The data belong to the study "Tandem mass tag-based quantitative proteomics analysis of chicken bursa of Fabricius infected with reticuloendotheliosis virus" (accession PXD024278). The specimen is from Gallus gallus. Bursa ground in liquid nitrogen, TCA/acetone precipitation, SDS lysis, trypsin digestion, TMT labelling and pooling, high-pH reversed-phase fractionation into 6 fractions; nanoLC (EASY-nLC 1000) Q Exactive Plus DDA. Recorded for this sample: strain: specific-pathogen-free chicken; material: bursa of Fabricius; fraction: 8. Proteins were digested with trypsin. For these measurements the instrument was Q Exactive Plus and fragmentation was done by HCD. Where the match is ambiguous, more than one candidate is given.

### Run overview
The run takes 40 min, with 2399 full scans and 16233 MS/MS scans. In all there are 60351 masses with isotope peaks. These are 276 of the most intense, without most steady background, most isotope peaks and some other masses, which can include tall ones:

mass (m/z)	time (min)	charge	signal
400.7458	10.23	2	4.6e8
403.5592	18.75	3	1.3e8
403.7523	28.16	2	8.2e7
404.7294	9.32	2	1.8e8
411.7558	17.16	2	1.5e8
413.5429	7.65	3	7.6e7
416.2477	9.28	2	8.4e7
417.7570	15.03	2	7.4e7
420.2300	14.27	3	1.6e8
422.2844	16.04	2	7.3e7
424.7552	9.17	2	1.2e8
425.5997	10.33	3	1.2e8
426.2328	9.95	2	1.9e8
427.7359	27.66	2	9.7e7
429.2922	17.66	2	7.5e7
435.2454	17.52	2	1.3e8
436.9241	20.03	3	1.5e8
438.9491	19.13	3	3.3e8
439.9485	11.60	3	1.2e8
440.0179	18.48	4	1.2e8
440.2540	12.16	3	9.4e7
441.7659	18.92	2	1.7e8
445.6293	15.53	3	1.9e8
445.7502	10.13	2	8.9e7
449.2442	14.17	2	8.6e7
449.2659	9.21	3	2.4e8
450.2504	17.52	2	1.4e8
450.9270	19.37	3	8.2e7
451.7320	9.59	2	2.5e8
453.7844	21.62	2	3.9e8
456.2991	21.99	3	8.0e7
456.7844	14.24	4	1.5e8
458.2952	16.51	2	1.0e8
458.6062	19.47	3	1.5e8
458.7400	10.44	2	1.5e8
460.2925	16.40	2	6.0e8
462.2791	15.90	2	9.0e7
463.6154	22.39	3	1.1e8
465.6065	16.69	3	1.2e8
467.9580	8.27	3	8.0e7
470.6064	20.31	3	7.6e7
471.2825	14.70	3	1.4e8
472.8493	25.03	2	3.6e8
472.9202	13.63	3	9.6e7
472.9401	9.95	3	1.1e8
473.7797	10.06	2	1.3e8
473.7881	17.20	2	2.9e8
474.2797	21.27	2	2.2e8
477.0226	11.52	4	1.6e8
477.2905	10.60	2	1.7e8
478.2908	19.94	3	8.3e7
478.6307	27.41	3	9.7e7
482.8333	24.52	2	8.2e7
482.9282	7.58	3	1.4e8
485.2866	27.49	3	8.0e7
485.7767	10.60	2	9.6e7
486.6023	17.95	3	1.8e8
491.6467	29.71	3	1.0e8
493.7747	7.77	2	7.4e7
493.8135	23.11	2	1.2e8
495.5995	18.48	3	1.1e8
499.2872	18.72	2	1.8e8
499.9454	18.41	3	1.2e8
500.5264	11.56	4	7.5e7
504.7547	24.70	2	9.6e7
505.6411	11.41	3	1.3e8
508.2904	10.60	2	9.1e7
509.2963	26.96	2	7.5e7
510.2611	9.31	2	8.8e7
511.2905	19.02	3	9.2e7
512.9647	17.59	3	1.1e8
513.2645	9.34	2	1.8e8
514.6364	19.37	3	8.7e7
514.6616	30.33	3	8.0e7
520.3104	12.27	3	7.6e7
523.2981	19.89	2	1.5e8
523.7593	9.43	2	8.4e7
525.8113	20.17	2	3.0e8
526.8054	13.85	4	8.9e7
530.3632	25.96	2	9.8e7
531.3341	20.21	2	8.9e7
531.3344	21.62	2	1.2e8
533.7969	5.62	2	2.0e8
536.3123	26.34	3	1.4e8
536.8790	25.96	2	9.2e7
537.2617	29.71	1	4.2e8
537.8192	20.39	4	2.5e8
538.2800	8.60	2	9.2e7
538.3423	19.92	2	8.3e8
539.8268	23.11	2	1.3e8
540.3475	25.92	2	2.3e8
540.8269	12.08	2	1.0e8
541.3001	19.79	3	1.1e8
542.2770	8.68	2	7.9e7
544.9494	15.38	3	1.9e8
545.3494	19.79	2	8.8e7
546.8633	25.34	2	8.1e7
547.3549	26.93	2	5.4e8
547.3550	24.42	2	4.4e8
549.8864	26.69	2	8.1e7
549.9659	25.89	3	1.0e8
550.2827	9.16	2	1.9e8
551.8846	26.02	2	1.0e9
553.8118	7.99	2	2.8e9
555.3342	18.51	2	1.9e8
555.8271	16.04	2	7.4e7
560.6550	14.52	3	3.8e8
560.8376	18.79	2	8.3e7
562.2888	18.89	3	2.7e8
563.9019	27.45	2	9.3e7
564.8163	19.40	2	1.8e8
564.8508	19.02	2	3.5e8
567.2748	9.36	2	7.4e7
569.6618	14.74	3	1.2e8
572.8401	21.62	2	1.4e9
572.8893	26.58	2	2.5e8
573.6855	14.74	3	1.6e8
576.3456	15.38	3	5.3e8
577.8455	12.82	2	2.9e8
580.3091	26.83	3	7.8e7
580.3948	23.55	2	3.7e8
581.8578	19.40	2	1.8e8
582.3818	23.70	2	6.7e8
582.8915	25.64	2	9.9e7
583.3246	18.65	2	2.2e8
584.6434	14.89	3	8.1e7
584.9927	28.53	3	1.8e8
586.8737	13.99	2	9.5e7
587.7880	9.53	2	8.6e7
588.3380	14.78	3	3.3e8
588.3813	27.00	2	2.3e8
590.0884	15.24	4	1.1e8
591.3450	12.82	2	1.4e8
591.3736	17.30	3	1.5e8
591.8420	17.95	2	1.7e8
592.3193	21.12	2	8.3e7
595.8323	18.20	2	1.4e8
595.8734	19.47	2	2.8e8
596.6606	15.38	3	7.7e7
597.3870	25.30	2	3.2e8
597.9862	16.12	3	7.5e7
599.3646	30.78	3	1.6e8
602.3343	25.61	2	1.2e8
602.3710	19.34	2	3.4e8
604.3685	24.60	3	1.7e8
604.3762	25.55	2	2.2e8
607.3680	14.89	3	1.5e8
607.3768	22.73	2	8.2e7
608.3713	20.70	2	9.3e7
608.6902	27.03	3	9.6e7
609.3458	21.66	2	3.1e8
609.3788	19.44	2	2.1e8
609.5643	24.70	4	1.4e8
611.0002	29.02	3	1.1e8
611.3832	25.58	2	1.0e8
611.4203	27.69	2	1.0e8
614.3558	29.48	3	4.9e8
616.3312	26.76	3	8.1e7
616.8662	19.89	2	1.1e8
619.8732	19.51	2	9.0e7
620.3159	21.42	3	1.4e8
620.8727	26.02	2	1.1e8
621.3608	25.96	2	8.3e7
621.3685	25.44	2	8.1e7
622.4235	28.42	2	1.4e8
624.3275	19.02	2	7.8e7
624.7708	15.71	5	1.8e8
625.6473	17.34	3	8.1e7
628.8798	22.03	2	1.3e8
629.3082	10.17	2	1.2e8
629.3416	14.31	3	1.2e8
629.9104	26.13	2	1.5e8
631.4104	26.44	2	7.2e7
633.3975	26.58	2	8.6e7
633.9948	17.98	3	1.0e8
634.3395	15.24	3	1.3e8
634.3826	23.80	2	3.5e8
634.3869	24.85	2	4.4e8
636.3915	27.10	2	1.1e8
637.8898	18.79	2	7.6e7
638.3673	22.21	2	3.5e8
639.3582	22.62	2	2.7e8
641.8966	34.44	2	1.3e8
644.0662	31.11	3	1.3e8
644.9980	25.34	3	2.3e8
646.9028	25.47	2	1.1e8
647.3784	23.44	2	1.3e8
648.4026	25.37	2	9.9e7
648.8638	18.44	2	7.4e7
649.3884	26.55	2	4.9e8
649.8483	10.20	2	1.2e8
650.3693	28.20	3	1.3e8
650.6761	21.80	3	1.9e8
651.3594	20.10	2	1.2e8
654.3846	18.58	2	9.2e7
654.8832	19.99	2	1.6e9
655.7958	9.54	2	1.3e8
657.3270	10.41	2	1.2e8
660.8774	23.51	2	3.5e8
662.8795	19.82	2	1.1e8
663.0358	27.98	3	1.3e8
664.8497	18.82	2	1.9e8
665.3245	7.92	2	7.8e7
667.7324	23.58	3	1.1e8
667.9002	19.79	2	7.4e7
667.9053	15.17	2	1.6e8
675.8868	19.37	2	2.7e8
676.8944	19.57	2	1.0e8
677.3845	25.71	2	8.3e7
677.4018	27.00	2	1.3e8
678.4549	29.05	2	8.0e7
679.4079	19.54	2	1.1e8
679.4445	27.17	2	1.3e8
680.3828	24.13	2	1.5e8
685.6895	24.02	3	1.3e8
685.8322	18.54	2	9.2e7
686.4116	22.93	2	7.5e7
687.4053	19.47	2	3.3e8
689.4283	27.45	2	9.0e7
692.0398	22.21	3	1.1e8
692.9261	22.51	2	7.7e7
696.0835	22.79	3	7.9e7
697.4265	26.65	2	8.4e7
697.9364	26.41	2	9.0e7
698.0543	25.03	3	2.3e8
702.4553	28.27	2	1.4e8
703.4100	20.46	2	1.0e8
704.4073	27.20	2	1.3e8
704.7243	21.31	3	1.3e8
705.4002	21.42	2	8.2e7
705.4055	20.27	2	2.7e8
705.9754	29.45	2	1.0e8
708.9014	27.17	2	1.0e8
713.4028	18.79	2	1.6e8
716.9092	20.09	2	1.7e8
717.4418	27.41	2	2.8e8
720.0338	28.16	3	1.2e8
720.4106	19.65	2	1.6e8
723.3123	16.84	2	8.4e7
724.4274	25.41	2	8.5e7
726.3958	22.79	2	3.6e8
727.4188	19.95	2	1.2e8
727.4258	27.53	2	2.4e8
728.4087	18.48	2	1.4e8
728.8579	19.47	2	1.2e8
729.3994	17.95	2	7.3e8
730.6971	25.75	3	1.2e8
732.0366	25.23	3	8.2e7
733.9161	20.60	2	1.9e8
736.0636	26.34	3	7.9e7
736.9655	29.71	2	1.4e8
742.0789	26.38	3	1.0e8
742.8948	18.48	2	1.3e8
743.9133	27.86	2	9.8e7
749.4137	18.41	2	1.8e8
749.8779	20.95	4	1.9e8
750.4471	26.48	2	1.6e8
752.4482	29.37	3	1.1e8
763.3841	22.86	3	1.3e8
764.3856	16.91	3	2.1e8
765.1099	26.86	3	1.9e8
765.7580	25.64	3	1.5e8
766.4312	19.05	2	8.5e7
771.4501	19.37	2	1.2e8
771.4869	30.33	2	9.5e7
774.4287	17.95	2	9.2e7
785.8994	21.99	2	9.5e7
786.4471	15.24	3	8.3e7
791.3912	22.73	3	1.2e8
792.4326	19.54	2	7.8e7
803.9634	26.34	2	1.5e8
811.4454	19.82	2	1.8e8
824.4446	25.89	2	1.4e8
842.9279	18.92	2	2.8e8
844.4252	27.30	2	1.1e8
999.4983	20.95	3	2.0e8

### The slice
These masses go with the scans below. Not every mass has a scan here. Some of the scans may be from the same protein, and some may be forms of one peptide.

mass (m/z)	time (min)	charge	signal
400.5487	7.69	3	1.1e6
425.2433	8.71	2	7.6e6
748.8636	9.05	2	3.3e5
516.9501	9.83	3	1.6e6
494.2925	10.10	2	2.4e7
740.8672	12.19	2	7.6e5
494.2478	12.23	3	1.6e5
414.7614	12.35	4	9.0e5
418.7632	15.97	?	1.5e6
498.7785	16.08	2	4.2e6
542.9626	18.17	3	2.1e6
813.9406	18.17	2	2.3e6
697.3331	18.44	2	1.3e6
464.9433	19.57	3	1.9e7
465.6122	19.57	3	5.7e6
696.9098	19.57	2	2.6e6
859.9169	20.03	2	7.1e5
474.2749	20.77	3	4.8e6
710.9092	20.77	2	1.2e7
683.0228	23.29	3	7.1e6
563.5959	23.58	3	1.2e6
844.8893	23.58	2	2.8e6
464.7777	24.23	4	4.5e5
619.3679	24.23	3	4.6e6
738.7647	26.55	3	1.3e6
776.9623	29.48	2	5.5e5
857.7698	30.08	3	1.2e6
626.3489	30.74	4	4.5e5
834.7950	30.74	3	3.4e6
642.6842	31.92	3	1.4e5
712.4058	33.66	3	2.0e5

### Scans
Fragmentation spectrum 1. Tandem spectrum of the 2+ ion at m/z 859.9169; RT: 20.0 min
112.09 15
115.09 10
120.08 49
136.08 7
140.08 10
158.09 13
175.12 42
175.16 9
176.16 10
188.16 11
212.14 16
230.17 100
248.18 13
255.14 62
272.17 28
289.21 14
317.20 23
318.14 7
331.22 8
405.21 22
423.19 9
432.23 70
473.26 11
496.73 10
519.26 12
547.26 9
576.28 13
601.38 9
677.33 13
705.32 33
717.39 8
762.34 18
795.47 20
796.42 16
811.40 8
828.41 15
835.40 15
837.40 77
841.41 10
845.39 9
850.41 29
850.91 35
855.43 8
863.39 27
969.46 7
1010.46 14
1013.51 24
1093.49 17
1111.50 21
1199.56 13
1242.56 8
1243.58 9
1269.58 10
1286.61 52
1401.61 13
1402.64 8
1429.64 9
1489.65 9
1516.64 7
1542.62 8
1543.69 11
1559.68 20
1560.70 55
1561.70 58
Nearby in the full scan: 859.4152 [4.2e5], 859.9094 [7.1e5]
Peptide: (+229.16)-SDSGEGTFTFSTPR picked at isotope +1
How sure: 0.99
Other candidates: none close
Annotation: whole tag 230.17, b2 432.23, y2-NH3 255.14, y12 1286.61, imm F 120.08, y1 175.12, p-NH3++ 850.91, b5 705.32, p-H2O++ 850.41, y2 272.17, b7 863.39, y9 1013.51, b1 317.20, b9 1111.50, b6 762.34, b9-H2O 1093.49, imm R-NH3 112.09, a7 835.40, a1 289.21, b8 1010.46, y11 1199.56, y13 1401.61, a5 677.33, y1-NH3 158.09, b4 576.28, b3 519.26, b13 1543.69, y12-NH3 1269.58, b7-H2O 845.39, y7 855.43

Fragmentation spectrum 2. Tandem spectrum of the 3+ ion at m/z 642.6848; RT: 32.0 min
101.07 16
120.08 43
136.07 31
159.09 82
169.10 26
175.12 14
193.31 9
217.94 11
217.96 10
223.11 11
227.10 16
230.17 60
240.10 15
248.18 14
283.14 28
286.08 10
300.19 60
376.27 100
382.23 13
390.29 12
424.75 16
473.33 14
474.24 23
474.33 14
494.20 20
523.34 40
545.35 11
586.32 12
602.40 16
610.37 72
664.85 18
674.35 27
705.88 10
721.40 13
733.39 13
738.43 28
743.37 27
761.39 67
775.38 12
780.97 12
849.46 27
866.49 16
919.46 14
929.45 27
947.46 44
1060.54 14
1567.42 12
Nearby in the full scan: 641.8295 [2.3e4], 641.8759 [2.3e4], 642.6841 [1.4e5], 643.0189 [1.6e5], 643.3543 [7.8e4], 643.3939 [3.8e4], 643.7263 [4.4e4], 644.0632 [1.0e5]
Peptide: (+229.16)-DELSSWIQQSFK(+229.16)
How sure: 0.99
Other candidates: none close
Annotation: y1 376.27, imm W 159.09, y3 610.37, b5 761.39, whole tag 230.17, b6 947.46, imm F 120.08, y2 523.34, y4 738.43, y5-NH3 849.46, b6-H2O 929.45, b4 674.35, b5-H2O 743.37, b2 474.24, y5 866.49, y5-H2O++ 424.75, imm Q 101.07, b7 1060.54, y4-NH3 721.40, a5 733.39

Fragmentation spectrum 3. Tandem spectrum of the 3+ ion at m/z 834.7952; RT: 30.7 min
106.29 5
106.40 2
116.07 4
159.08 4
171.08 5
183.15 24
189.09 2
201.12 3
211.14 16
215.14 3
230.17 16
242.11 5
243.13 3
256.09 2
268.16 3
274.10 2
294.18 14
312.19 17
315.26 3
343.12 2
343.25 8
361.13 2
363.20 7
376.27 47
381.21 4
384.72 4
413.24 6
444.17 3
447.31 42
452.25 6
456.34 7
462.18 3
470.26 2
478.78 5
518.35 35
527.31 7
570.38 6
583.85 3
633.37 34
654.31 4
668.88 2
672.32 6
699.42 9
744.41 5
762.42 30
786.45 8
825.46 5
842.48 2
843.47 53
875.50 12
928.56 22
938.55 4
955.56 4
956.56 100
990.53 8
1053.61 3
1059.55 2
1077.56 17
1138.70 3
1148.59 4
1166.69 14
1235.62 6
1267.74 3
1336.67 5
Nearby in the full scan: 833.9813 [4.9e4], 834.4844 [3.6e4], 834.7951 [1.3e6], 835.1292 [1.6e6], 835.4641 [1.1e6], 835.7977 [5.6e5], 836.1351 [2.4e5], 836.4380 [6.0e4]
Peptide: (+229.16)-ILNESGLPITSASDLEDAAK(+229.16)
How sure: 0.99
Other candidates: none close
Annotation: b7 956.56, b6 843.47, y1 376.27, y2 447.31, y3 518.35, y4 633.37, y5 762.42, int LP-CO 183.15, a7 928.56, y8 1077.56, int PIT 312.19, int LP 211.14, whole tag 230.17, b9 1166.69, int PIT-H2O 294.18, y6 875.50, b4 699.42, y7 990.53, b1 343.25, b5 786.45, b2 456.34, b3 570.38, y10 1235.62, b6-H2O 825.46, int TS-H2O 171.08, y11 1336.67, y5-H2O 744.41, y9 1148.59, b7-H2O 938.55, int SA 159.08, int IT 215.14, b10 1267.74, a1 315.26, b8 1053.61, int LE 243.13, a9 1138.70, int GLP 268.16, int ESG 274.10, int PITSA 470.26, int TS 189.09, int ESG-H2O 256.09, int SASD 361.13, y8-H2O 1059.55

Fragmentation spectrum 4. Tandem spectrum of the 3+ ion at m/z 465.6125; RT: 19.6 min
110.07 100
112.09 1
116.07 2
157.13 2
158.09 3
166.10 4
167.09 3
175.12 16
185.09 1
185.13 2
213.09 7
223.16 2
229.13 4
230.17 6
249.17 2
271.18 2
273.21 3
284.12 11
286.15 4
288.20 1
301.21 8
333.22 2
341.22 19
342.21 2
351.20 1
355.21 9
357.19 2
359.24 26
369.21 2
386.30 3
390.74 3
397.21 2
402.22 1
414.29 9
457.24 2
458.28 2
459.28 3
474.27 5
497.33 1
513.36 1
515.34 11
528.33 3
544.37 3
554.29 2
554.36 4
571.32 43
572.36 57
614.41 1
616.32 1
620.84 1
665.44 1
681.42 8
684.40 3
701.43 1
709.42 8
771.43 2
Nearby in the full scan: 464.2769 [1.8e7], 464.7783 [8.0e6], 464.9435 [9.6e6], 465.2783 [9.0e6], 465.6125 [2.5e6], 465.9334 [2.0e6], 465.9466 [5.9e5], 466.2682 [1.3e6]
Peptide: (+229.16)-AITGHIPDALR picked at isotope +2
How sure: 0.99
Other candidates: none close
Annotation: imm H 110.07, b4 572.36, y5 571.32, y3 359.24, y1 175.12, b3 515.34, int PDA 284.12, b5++ 355.21, b2 414.29, b5 709.42, b1 301.21, a5 681.42, int PD 213.09, whole tag 230.17, y4 474.27, y6 684.40, a4 544.37, a1 273.21, a2 386.30, y1-NH3 158.09, y2-NH3 271.18, y3-NH3 342.21, int IPDA 397.21, int AL-CO 157.13, int AL 185.13, y5-NH3 554.29, y4-NH3 457.24, int PD-CO 185.09, imm R-NH3 112.09, b3-H2O 497.33, y2 288.20

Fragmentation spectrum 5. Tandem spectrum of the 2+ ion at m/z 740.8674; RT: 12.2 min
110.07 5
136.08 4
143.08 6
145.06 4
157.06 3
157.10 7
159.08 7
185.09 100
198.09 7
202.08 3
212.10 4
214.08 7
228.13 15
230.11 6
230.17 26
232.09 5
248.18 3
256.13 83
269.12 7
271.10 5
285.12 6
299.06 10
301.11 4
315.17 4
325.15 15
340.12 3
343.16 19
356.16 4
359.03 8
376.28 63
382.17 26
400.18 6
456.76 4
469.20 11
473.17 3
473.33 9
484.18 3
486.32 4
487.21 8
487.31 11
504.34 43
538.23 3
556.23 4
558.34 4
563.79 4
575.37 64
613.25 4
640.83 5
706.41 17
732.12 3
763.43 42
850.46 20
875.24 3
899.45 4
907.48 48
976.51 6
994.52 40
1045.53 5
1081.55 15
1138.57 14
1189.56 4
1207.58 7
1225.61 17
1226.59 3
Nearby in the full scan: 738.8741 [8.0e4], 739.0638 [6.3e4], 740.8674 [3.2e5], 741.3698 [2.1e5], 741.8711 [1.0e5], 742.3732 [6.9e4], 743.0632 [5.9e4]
Peptide: (+42.01)-AAASGSSGSGMAQK(+229.16)
How sure: 0.99
Other candidates: none close
Annotation: b2 185.09, b3 256.13, y3 575.37, y1 376.28, y7 907.48, y2 504.34, y5 763.43, y8 994.52, b5-H2O 382.17, whole tag 230.17, y6 850.46, b4 343.16, y11 1225.61, y4 706.41, y9 1081.55, a3 228.13, b4-H2O 325.15, y10 1138.57, y2-NH3 487.31, b6-H2O 469.20, b6 487.21, int SGS-H2O 214.08, a2 157.10, int AS 159.08, y11-H2O 1207.58, int AA 143.08, int AAS 230.11, b5 400.18, y8-H2O 976.51, int SGS 232.09, b7-H2O 556.23, int SG 145.06, b8-H2O 613.25, y3-NH3 558.34, a4 315.17, int AAS-H2O 212.10, int GSG 202.08

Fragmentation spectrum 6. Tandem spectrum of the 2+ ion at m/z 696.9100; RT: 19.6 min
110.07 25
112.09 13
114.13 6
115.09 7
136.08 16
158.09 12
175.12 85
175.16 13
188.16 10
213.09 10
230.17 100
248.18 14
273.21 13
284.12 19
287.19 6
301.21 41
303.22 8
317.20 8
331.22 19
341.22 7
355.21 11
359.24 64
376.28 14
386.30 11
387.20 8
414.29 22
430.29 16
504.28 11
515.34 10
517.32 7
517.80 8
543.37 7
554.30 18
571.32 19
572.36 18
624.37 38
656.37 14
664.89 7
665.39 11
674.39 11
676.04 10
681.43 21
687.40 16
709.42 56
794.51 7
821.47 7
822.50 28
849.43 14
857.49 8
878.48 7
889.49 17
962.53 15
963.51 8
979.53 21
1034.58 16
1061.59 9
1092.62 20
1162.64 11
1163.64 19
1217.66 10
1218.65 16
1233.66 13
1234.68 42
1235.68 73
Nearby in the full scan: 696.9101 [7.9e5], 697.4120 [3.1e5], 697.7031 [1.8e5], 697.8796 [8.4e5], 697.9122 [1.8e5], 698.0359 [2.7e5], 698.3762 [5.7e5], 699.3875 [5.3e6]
Peptide: (+229.16)-AITGHIPDALR
How sure: 0.99
Other candidates: none close
Annotation: whole tag 230.17, y1 175.12, y3 359.24, b5 709.42, b1 301.21, b6 822.50, imm H 110.07, b2 414.29, y9 979.53, a5 681.43, y10 1092.62, y5 571.32, int PDA 284.12, b4 572.36, y5-NH3 554.30, b8 1034.58, a1 273.21, imm R-NH3 112.09, y1-NH3 158.09, b5++ 355.21, a2 386.30, int PD 213.09, b3 515.34, b8++ 517.80, y7 821.47, y8 878.48

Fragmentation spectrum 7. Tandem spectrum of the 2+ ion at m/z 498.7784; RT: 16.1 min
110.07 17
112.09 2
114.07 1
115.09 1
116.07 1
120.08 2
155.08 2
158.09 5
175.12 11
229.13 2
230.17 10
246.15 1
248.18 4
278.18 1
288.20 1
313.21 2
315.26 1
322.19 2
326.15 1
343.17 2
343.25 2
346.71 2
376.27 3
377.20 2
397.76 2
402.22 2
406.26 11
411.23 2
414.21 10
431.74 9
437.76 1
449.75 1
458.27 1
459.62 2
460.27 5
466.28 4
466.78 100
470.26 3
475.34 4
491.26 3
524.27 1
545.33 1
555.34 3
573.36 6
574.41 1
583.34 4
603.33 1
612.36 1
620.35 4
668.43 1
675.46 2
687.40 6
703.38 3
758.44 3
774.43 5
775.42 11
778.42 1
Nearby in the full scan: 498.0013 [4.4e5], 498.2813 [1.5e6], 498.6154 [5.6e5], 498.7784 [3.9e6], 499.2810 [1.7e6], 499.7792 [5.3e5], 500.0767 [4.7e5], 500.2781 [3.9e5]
Peptide: unidentified

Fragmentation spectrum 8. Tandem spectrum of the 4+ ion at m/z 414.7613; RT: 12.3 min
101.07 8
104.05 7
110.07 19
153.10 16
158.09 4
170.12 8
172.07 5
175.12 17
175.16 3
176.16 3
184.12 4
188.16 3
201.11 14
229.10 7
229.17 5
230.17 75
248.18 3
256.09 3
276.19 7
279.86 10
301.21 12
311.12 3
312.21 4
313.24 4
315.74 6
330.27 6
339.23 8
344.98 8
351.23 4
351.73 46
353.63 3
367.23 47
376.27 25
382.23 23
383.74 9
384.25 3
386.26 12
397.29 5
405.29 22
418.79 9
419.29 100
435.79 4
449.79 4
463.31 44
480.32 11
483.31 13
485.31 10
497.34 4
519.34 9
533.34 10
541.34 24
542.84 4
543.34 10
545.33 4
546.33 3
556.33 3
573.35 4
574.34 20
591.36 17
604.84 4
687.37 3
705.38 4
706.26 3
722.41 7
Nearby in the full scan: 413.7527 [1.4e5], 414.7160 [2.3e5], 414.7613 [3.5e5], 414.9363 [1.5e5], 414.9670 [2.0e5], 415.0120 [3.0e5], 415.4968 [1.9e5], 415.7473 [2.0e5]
Peptide: (+229.16)-HLK(+229.16)PMQSK(+229.16)
How sure: 0.99
Other candidates: none close
Annotation: b3++ 419.29, whole tag 230.17, b1 367.23, y2 463.31, y1 376.27, y3-NH3 574.34, imm H 110.07, y3 591.36, int PM-CO 201.11, b2 480.32, b5++ 533.34, b3+++ 279.86, a1 339.23, imm Q 101.07, imm M 104.05, int PM 229.10, y4 722.41, y4-NH3 705.38, b1++ 184.12, b4+++ 312.21

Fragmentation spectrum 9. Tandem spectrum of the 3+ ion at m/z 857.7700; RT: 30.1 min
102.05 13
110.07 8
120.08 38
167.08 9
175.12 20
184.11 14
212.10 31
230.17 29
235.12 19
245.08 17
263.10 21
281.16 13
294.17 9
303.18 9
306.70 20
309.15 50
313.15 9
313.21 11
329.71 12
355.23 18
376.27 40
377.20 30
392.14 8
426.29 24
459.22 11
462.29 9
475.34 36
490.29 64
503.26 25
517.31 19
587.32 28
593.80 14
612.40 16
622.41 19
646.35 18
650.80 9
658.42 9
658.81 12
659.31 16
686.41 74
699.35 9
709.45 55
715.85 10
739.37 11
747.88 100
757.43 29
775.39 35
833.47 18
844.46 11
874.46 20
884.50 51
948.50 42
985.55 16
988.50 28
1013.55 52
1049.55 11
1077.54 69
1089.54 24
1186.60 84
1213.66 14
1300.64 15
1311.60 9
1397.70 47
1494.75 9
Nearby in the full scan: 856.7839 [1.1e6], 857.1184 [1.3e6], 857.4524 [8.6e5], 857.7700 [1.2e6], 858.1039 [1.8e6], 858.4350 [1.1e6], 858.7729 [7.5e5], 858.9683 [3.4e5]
Peptide: (+229.16)-M(+15.99)LPVFDEPPNPTNVEETLQR
How sure: 0.99
Other candidates: none close
Annotation: y13++ 747.88, y10 1186.60, b4 686.41, b7 1077.54, b2 490.29, b7-CH4SO 1013.55, b6-CH4SO 884.50, int PPN 309.15, y12 1397.70, b6 948.50, imm F 120.08, y6 775.39, int PN 212.10, b1 377.20, whole tag 230.17, y8 988.50, y9 1089.54, b2-CH4SO 426.29, int FD 263.10, y7 874.46, y1 175.12, y4 517.31, b4-CH4SO 622.41, b5 833.47, y5 646.35, int DE 245.08, y11 1300.64, y10++ 593.80, int PN-CO 184.11, imm E 102.05, y13-NH3++ 739.37, int PVFD 459.22, a7 1049.55, y12++ 699.35, a4 658.42, a2 462.29, int NPT 313.15, y2 303.18, y13 1494.75, int FDE 392.14

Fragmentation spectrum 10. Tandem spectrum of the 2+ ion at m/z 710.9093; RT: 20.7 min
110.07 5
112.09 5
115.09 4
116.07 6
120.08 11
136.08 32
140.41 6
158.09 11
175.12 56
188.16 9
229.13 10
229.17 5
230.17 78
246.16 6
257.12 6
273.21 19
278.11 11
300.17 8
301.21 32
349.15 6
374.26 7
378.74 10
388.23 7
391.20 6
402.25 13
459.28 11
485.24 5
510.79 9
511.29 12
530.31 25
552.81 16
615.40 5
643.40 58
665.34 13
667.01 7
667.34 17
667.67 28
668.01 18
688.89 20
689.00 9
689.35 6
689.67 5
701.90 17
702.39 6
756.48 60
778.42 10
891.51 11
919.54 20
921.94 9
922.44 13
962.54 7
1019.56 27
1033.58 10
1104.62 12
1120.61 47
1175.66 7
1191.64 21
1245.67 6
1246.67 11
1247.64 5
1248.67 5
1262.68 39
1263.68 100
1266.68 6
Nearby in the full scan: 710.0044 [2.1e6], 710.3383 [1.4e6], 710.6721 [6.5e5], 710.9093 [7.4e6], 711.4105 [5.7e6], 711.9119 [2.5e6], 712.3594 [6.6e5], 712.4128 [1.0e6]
Peptide: (+229.16)-ATGALLYNAAAR
How sure: 0.99
Other candidates: none close
Annotation: whole tag 230.17, b6 756.48, b5 643.40, y1 175.12, y11 1120.61, b1 301.21, imm Y 136.08, y10 1019.56, b4 530.31, b7 919.54, a1 273.21, p-H2O++ 701.90, y6 665.34, b2 402.25, b9 1104.62, b3 459.28, int YN 278.11, y1-NH3 158.09, y8 891.51, y2-NH3 229.13, y7 778.42, b8 1033.58, y3-NH3 300.17, y9 962.54, a2 374.26, y4 388.23, b10 1175.66, int NAA 257.12, int YNA 349.15, p-NH3++ 702.39, y2 246.16, int LYN 391.20, imm R-NH3 112.09, a5 615.40, y5-NH3 485.24

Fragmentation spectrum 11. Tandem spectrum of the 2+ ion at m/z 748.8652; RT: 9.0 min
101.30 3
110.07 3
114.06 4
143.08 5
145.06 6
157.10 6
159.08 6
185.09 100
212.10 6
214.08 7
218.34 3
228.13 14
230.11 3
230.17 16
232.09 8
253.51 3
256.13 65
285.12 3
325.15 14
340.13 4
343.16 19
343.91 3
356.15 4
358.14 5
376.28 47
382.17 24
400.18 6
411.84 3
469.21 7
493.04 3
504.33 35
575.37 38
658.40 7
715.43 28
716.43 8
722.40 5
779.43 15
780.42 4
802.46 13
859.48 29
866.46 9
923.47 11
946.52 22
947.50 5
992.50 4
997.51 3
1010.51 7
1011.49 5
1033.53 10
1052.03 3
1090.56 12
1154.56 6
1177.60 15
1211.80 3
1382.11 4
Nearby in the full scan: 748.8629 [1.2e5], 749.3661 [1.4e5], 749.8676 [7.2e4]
Against scan 5, the neutral mass is about 16.00 Da heavier. Shared peaks include that scan's b2, b3, b4, b5, y1, y2 and y3. Shifted by that mass: scan 5's y4 to 722.40, y5 to 779.43, y6 to 866.46, y7 to 923.47, y8 to 1010.51.
Peptide: (+42.01)-AAASGSSGSGM(+15.99)AQK(+229.16)
How sure: 0.99
Other candidates: none close
Annotation: b2 185.09, b3 256.13, y1 376.28, y3 575.37, y2 504.33, y7-CH4SO 859.48, y5-CH4SO 715.43, b5-H2O 382.17, y8-CH4SO 946.52, b4 343.16, whole tag 230.17, y11-CH4SO 1177.60, y5 779.43, a3 228.13, b4-H2O 325.15, y6-CH4SO 802.46, y7 923.47, y6 866.46, int SGS 232.09, y8 1010.51, b6-H2O 469.21, int SGS-H2O 214.08, y4-CH4SO 658.40, a2 157.10, int AS 159.08, int AAS-H2O 212.10, b5 400.18, y10 1154.56, int SG 145.06, int AA 143.08, y4 722.40, y8-H2O 992.50, b1 114.06, int AAS 230.11

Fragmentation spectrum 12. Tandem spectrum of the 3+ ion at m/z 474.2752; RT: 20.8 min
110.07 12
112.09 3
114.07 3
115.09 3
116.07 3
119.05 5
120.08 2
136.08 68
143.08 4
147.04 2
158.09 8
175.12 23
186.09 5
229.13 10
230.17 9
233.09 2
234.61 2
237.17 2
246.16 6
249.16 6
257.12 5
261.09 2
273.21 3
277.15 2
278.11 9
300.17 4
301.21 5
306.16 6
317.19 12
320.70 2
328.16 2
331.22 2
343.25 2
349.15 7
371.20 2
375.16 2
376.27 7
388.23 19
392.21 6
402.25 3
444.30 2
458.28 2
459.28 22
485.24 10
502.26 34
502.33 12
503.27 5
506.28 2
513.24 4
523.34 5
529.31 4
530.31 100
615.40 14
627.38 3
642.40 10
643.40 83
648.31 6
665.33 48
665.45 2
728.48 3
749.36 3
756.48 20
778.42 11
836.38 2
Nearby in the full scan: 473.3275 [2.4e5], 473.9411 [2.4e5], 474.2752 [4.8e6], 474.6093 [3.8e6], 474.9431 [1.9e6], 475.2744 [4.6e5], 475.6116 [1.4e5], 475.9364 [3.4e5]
Same neutral mass as scan 10, in a different charge state and at about the same time. Shared peaks include that scan's b4, b5, b6, y1, y2, y4, y6 and y7.
Peptide: (+229.16)-ATGALLYNAAAR
How sure: 0.99
Other candidates: none close
Annotation: b4 530.31, b5 643.40, imm Y 136.08, y6 665.33, y1 175.12, b3 459.28, b6 756.48, y4 388.23, a5 615.40, y3 317.19, y7 778.42, y5-NH3 485.24, y2-NH3 229.13, whole tag 230.17, int YN 278.11, y1-NH3 158.09, int YNA 349.15, y6-NH3 648.31, y2 246.16, int LY-CO 249.16, int NAA 257.12, int NA 186.09, b1 301.21, y3-NH3 300.17, int AA 143.08, int AA-CO 115.09, a6 728.48, a1 273.21, imm R-NH3 112.09, b2 402.25, int NAAA 328.16, y4-NH3 371.20, int LY 277.15

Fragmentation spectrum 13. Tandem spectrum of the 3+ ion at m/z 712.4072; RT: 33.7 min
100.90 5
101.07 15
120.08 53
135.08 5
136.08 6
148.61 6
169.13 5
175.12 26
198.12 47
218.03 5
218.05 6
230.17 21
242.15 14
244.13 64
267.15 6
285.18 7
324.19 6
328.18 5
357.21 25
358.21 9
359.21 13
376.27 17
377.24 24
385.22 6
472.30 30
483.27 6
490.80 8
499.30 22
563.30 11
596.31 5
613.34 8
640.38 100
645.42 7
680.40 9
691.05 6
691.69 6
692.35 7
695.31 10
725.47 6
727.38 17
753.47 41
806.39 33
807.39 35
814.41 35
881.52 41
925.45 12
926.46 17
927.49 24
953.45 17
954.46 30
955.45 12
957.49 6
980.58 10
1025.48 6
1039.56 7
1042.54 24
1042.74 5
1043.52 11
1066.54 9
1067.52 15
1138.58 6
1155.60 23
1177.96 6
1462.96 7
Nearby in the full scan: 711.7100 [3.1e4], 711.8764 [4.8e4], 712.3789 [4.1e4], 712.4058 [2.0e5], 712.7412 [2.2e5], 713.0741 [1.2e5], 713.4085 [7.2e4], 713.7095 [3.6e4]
Peptide: (+229.16)-ELPALQVLDLSNNPNLR
How sure: 0.99
Other candidates: none close
Annotation: b4 640.38, b5 753.47, b6 881.52, y7 814.41, b2 472.30, y1 175.12, y8 927.49, y9 1042.54, y10 1155.60, y4 499.30, whole tag 230.17, y6 727.38, imm Q 101.07, b1 359.21, y5 613.34, y10-NH3 1138.58, y9-NH3 1025.48, y3-NH3 385.22, y5-NH3 596.31, int VLD 328.18

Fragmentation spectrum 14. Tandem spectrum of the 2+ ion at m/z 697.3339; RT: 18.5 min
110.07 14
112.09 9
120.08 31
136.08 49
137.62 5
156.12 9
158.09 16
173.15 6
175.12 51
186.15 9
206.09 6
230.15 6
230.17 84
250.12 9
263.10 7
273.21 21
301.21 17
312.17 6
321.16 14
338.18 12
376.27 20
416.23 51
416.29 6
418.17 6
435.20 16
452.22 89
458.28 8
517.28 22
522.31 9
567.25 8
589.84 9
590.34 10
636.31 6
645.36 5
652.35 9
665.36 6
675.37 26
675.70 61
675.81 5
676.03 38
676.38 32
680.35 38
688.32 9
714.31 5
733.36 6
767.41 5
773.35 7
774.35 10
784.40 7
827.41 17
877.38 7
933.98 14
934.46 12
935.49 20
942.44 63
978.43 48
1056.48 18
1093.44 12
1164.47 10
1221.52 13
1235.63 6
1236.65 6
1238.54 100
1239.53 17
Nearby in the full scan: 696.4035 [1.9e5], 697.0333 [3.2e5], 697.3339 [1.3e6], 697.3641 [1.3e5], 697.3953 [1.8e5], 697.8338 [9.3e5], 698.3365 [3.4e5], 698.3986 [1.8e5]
Peptide: (+229.16)-ADTYFDNYR
How sure: 0.99
Other candidates: none close
Annotation: y3 452.22, whole tag 230.17, b6 942.44, y1 175.12, b2 416.23, imm Y 136.08, y7 978.43, b4 680.35, imm F 120.08, b3 517.28, a1 273.21, b7 1056.48, b1 301.21, b5 827.41, y1-NH3 158.09, y3-NH3 435.20, y2-NH3 321.16, y2 338.18, a4 652.35, p-H2O++ 688.32, imm R-NH3 112.09, y4 567.25, int FD 263.10, y6 877.38, y5 714.31

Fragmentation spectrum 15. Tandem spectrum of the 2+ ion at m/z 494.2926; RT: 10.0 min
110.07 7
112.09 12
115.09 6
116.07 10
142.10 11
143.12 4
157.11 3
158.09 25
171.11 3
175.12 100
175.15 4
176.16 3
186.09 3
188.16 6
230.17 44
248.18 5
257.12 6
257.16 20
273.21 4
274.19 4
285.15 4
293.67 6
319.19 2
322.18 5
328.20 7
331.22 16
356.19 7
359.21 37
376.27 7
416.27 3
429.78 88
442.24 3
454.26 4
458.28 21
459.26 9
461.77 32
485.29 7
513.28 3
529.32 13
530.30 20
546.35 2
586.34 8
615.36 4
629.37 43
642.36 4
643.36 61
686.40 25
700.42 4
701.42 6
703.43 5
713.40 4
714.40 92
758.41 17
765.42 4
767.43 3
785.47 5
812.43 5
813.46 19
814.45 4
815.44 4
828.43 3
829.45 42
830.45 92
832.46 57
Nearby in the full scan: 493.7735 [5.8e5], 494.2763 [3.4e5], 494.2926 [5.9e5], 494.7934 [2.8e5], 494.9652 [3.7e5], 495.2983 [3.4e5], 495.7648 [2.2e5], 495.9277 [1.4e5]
Peptide: (+229.16)-EVAGGAVR
How sure: 0.90
Other candidates: (+229.16)-EVANAVR - 0.05
Annotation (first sequence): y1 175.12, b6 714.40, b5 643.36, whole tag 230.17, y7 629.37, b1 359.21, y1-NH3 158.09, a6 686.40, b2 458.28, y2-NH3 257.16, y6 530.30, a1 331.22, b3 529.32, imm R-NH3 112.09, y5 459.26, b4 586.34, p-H2O++ 485.29, y3-NH3 328.20, int AGGA 257.12, y2 274.19, int VA-CO 143.12, a5 615.36, int VAGG 285.15, int AGG 186.09, y5-NH3 442.24, int VA 171.11, y6-NH3 513.28, y1-H2O 157.11

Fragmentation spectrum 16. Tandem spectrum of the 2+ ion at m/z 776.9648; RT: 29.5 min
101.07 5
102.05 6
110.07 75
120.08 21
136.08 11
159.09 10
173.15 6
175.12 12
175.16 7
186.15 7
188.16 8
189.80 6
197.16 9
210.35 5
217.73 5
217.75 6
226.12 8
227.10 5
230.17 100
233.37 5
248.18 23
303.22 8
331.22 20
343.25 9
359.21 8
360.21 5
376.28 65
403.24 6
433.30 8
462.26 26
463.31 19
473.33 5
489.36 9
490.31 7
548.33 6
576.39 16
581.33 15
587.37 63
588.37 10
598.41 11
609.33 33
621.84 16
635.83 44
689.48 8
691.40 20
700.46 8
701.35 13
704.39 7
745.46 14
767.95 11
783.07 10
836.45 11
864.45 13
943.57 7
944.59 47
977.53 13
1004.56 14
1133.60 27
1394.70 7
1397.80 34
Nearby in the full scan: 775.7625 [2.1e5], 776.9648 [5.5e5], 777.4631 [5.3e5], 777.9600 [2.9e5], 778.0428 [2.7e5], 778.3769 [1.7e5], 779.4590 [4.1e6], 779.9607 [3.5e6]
Peptide: (+229.16)-TMFPSAIISK(+229.16)
How sure: 0.99
Other candidates: none close
Annotation: whole tag 230.17, y1 376.28, y7 944.59, b3 609.33, b2 462.26, imm F 120.08, b1 331.22, y2 463.31, y3 576.39, a3 581.33, b7 977.53, b6 864.45, a6 836.45, y4 689.48, a1 303.22

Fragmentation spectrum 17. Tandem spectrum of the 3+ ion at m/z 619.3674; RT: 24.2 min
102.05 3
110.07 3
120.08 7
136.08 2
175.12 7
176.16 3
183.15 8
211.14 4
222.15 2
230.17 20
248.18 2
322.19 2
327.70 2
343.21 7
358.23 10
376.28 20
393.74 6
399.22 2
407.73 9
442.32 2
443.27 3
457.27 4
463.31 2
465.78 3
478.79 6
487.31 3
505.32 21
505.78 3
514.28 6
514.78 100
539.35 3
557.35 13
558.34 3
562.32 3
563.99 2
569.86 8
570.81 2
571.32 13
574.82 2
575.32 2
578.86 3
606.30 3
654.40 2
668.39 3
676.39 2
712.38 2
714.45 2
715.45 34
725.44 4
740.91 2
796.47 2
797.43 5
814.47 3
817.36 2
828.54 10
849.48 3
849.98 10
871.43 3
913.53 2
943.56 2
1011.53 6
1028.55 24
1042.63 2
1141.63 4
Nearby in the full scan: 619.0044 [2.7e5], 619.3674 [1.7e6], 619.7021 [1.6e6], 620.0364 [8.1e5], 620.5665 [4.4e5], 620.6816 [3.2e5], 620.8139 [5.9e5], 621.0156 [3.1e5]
Peptide: (+229.16)-GRIEEVDLPLEK(+229.16)
How sure: 0.99
Other candidates: none close
Annotation: b7++ 514.78, y4 715.45, b7 1028.55, y2 505.32, y1 376.28, whole tag 230.17, b8++ 571.32, y4++ 358.23, y5 828.54, b5++ 407.73, int LP-CO 183.15, b4++ 343.21, b7-NH3 1011.53, b5-NH3 797.43, int LP 211.14, b4-NH3 668.39, y2-H2O 487.31, b8-H2O++ 562.32, b7-H2O++ 505.78, imm E 102.05, b3-NH3 539.35, b5 814.47, y6 943.56, b2++ 222.15, b11++ 740.91, b10++ 676.39, b6 913.53, y7 1042.63, b5-NH3++ 399.22

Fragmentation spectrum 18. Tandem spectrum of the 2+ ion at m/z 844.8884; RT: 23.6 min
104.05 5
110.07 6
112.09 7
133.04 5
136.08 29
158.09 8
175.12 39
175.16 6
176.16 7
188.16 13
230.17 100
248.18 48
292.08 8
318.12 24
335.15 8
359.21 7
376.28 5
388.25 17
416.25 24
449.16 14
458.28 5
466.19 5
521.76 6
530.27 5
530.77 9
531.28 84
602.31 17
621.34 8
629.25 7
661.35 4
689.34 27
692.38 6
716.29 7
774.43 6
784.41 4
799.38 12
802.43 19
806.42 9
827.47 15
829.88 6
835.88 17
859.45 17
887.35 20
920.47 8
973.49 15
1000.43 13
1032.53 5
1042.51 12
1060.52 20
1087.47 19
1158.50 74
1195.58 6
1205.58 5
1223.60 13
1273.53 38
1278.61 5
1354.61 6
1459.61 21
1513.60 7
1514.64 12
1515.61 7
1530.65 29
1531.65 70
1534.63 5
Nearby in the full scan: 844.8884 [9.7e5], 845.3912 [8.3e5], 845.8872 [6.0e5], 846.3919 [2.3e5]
Peptide: (+229.16)-WDASLGNSYMC(+57.02)R
How sure: 0.99
Other candidates: none close
Annotation: whole tag 230.17, b2 531.28, y10 1158.50, y1 175.12, y11 1273.53, imm Y 136.08, b4 689.34, b1 416.25, y2-NH3 318.12, y7 887.35, b8 1060.52, y9 1087.47, b5 802.43, a1 388.25, p-H2O++ 835.88, b6 859.45, b3 602.31, b7 973.49, y3-NH3 449.16, b9 1223.60, y8 1000.43, b8-H2O 1042.51, y2 335.15, y1-NH3 158.09, int MC(+57.02) 292.08, y4 629.25, y5 716.29, imm R-NH3 112.09, a5 774.43, imm C(cam) 133.04, b9-H2O 1205.58, y3 466.19, imm M 104.05, a8 1032.53, a4 661.35

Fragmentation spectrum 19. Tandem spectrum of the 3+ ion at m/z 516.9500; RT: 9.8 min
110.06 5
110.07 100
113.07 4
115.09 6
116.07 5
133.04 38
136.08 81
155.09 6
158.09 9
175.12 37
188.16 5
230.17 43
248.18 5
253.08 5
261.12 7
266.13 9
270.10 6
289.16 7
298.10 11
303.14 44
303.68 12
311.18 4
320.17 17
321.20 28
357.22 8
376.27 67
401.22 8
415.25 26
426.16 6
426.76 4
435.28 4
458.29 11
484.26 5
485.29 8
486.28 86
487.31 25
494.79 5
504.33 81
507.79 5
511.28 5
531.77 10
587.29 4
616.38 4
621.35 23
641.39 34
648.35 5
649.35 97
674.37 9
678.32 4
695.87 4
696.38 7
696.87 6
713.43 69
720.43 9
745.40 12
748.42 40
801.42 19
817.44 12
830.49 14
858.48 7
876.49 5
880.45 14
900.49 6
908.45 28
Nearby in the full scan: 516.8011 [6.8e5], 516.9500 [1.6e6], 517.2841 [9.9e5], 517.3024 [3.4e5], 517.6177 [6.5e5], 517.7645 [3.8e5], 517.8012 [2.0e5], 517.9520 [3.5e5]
Peptide: (+229.16)-GQAYVC(+57.02)HQK(+229.16)
How sure: 0.99
Other candidates: none close
Annotation: imm H 110.07, b4 649.35, b3 486.28, y2 504.33, imm Y 136.08, y1 376.27, whole tag 230.17, b5 748.42, imm C(cam) 133.04, y3 641.39, b6 908.45, y3++ 321.20, b2 415.25, y2-NH3 487.31, a4 621.35, y4 801.42, a6 880.45, a3 458.29, int C(+57.02)H 298.10, a5 720.43, int HQ 266.13, y4++ 401.22, int C(+57.02)H-CO 270.10, int C(+57.02)HQ 426.16, y5 900.49, p-NH3+++ 511.28, b8++ 587.29

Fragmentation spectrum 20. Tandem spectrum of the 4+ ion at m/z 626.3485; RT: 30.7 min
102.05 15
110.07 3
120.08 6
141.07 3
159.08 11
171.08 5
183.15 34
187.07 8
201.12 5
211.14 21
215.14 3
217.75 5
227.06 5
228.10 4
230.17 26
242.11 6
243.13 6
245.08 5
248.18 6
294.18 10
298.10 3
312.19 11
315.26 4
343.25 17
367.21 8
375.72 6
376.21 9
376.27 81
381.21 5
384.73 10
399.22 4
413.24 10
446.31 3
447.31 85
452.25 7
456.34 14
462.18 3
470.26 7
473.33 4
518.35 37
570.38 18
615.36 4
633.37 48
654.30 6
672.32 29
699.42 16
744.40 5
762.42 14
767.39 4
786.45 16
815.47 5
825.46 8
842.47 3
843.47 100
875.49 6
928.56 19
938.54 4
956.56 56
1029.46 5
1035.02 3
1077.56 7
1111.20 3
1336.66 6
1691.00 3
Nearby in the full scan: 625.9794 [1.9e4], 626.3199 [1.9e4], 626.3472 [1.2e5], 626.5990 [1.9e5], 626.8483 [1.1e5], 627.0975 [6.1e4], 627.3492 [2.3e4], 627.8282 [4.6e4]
The same neutral mass as scan 3, at another charge and at about the same time. Shared peaks include scan 3's y1, y2, y3, y4, y5, y6, y8 and y11.
Peptide: (+229.16)-ILNESGLPITSASDLEDAAK(+229.16)
How sure: 0.99
Other candidates: none close
Annotation: b6 843.47, y2 447.31, y1 376.27, b7 956.56, y4 633.37, y3 518.35, int LP-CO 183.15, whole tag 230.17, int LP 211.14, a7 928.56, b3 570.38, b1 343.25, b4 699.42, b5 786.45, imm E 102.05, y5 762.42, b2 456.34, int PIT 312.19, int SA 159.08, int PIT-H2O 294.18, int DA 187.07, b6-H2O 825.46, int PITSA 470.26, y8 1077.56, y6 875.49, y11 1336.66, int LE 243.13, y5-H2O 744.40, int ED-H2O 227.06, int ED 245.08, b7-H2O 938.54, a1 315.26, y4-H2O 615.36, int PITS 399.22, int IT 215.14, int SA-H2O 141.07

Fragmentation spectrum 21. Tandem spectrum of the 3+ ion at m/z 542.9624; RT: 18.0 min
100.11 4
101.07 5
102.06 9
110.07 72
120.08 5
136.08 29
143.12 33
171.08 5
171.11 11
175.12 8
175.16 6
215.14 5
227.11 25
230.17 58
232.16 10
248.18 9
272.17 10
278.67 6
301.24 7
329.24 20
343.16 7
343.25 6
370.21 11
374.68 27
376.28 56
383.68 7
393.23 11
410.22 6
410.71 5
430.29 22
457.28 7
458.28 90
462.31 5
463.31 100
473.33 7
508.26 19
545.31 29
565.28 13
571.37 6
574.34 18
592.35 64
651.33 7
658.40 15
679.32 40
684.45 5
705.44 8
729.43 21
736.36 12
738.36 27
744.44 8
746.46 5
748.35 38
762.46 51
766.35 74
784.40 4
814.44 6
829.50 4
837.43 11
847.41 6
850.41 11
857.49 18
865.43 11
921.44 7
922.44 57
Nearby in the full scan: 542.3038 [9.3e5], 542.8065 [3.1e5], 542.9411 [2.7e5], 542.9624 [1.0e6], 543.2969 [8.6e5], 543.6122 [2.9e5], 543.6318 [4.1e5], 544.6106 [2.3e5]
Peptide: (+229.16)-YN(+0.98)GNSVGLESK(+229.16)
How sure: 0.99
Other candidates: none close
Annotation: y2 463.31, b5 766.35, y3 592.35, whole tag 230.17, b7 922.44, y1 376.28, y5 762.46, b4 679.32, b5-H2O 748.35, int GL-CO 143.12, imm Y 136.08, a5 738.36, b2 508.26, y3-H2O 574.34, b3 565.28, b6 865.43, int GL 171.11, b1 393.23, a6 837.43, y2++ 232.16, imm E 102.06, y4 705.44, y5-H2O 744.44, b6-H2O 847.41

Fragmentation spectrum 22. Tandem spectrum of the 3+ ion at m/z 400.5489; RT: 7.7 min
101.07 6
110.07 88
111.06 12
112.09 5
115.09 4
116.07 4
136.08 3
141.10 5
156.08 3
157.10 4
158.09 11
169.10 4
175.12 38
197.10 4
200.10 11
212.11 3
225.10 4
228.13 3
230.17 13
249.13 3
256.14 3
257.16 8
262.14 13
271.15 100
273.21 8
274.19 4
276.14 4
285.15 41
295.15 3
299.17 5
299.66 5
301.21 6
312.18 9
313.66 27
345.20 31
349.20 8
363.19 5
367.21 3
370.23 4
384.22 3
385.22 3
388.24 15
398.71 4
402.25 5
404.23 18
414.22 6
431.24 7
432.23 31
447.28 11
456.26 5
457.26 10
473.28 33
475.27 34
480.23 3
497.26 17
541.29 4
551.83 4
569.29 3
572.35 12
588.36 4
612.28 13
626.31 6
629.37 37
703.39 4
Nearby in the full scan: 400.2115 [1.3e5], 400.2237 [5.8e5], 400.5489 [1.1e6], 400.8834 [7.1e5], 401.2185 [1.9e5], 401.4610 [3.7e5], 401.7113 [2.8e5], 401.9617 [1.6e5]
Peptide: (+229.16)-ASSLDGQHR
How sure: 0.99
Other candidates: none close
Annotation: imm H 110.07, y1 175.12, b3 475.27, y4 497.26, b2 388.24, y5 612.28, whole tag 230.17, a3 447.28, y1-NH3 158.09, b3-H2O 457.26, y2 312.18, a1 273.21, imm Q 101.07, b1 301.21, imm R-NH3 112.09, b4 588.36, b5 703.39, b2-H2O 370.23, y4++ 249.13, y4-NH3 480.23, y3-NH3++ 212.11, y2-NH3 295.15

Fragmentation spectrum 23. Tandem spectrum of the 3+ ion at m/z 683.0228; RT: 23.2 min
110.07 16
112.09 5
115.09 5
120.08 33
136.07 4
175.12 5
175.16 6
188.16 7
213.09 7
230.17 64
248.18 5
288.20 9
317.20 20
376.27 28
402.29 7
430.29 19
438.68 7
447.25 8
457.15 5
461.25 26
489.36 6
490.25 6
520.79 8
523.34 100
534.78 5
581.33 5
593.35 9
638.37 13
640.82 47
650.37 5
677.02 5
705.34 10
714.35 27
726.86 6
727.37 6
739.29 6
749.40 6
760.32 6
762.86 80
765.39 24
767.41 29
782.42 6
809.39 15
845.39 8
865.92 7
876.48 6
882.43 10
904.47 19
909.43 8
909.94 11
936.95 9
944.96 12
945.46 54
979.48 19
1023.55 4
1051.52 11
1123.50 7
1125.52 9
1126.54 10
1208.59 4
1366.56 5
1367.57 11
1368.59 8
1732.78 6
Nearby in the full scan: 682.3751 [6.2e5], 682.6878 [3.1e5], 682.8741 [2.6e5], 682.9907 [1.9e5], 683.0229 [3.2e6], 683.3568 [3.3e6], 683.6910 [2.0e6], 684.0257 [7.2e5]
Peptide: (+229.16)-SIYGDRFPDEN(+0.98)FK(+229.16)
How sure: 0.99
Other candidates: none close
Annotation: y2 523.34, b11++ 762.86, whole tag 230.17, b9++ 640.82, imm F 120.08, y4 767.41, y1 376.27, b6++ 461.25, b5 765.39, b1 317.20, b2 430.29, y6 979.48, b6-NH3 904.47, y11++ 809.39, y3 638.37, b7-NH3 1051.52, y7 1126.54, b10++ 705.34, y5 882.43, b3 593.35, a2 402.29, int PD 213.09, y12++ 865.92, y6++ 490.25, y4-H2O 749.40, int PDEN(+0.98) 457.15, p-H2O+++ 677.02, b4 650.37, b7++ 534.78, imm R-NH3 112.09, imm Y 136.07

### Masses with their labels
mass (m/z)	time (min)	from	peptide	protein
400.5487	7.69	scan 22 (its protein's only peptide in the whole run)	(+229.16)-ASSLDGQHR	MICALL1 (rests on one peptide)
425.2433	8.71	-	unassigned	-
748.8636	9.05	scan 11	(+42.01)-AAASGSSGSGM(+15.99)AQK(+229.16)	COP9 signalosome complex subunit 5 (Q5ZLC3)
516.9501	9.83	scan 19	(+229.16)-GQAYVC(+57.02)HQK(+229.16)	Glutamine--tRNA ligase (Q5F3C0)
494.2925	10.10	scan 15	(+229.16)-EVAGGAVR	CTBPL
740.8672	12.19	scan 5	(+42.01)-AAASGSSGSGMAQK(+229.16)	COP9 signalosome complex subunit 5 (Q5ZLC3)
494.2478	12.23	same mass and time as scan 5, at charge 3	(+42.01)-AAASGSSGSGMAQK(+229.16)	COP9 signalosome complex subunit 5 (Q5ZLC3)
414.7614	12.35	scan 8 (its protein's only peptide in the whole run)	(+229.16)-HLK(+229.16)PMQSK(+229.16)	ACOX1 (rests on one peptide)
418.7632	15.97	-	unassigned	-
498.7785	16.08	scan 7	unassigned	-
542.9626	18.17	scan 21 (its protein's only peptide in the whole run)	(+229.16)-YN(+0.98)GNSVGLESK(+229.16)	PTPN2 (rests on one peptide)
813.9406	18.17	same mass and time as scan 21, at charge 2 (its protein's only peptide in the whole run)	(+229.16)-YN(+0.98)GNSVGLESK(+229.16)	PTPN2 (rests on one peptide)
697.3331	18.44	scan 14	(+229.16)-ADTYFDNYR	VTG2
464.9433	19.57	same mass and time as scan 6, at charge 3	(+229.16)-AITGHIPDALR	CTBPL
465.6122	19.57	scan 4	(+229.16)-AITGHIPDALR picked at isotope +2	CTBPL
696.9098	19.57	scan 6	(+229.16)-AITGHIPDALR	CTBPL
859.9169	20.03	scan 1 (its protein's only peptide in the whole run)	(+229.16)-SDSGEGTFTFSTPR picked at isotope +1	DOK3 (rests on one peptide)
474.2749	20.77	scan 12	(+229.16)-ATGALLYNAAAR	Glutamine--tRNA ligase (Q5F3C0)
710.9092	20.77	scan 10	(+229.16)-ATGALLYNAAAR	Glutamine--tRNA ligase (Q5F3C0)
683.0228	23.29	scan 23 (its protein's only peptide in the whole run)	(+229.16)-SIYGDRFPDEN(+0.98)FK(+229.16)	PPIB (rests on one peptide)
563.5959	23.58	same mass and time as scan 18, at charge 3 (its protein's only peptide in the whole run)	(+229.16)-WDASLGNSYMC(+57.02)R	LAMP2 (rests on one peptide)
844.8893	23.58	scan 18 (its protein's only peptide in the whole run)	(+229.16)-WDASLGNSYMC(+57.02)R	LAMP2 (rests on one peptide)
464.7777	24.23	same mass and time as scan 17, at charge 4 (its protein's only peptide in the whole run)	(+229.16)-GRIEEVDLPLEK(+229.16)	PRMT3 (rests on one peptide)
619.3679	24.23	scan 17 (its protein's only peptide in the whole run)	(+229.16)-GRIEEVDLPLEK(+229.16)	PRMT3 (rests on one peptide)
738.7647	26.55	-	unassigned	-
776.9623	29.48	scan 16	(+229.16)-TMFPSAIISK(+229.16)	VTG2
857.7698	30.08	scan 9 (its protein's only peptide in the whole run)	(+229.16)-M(+15.99)LPVFDEPPNPTNVEETLQR	TMOD3 (rests on one peptide)
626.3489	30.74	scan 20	(+229.16)-ILNESGLPITSASDLEDAAK(+229.16)	SUCLG2
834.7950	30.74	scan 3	(+229.16)-ILNESGLPITSASDLEDAAK(+229.16)	SUCLG2
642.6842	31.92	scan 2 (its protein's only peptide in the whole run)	(+229.16)-DELSSWIQQSFK(+229.16)	RCN2 (rests on one peptide)
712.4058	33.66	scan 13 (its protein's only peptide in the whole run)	(+229.16)-ELPALQVLDLSNNPNLR	TSKU (rests on one peptide)

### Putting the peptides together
- Scans 4, 6 and 15: 2 peptides of C-terminal binding protein-like (CTBPL, A0A8V0YGR7). These scans cover residues 201-208 and 375-385 of its 474 residues.
- Scans 10, 12 and 19: 2 peptides of Glutamine--tRNA ligase (RCJMB04_22h1, Q5F3C0). These scans cover residues 57-68 and 358-366 of its 780 residues.
- Scans 14 and 16: 2 peptides of Vitellogenin-2 (VTG2, P02845). These scans cover residues 633-641 and 656-665 of its 1850 residues.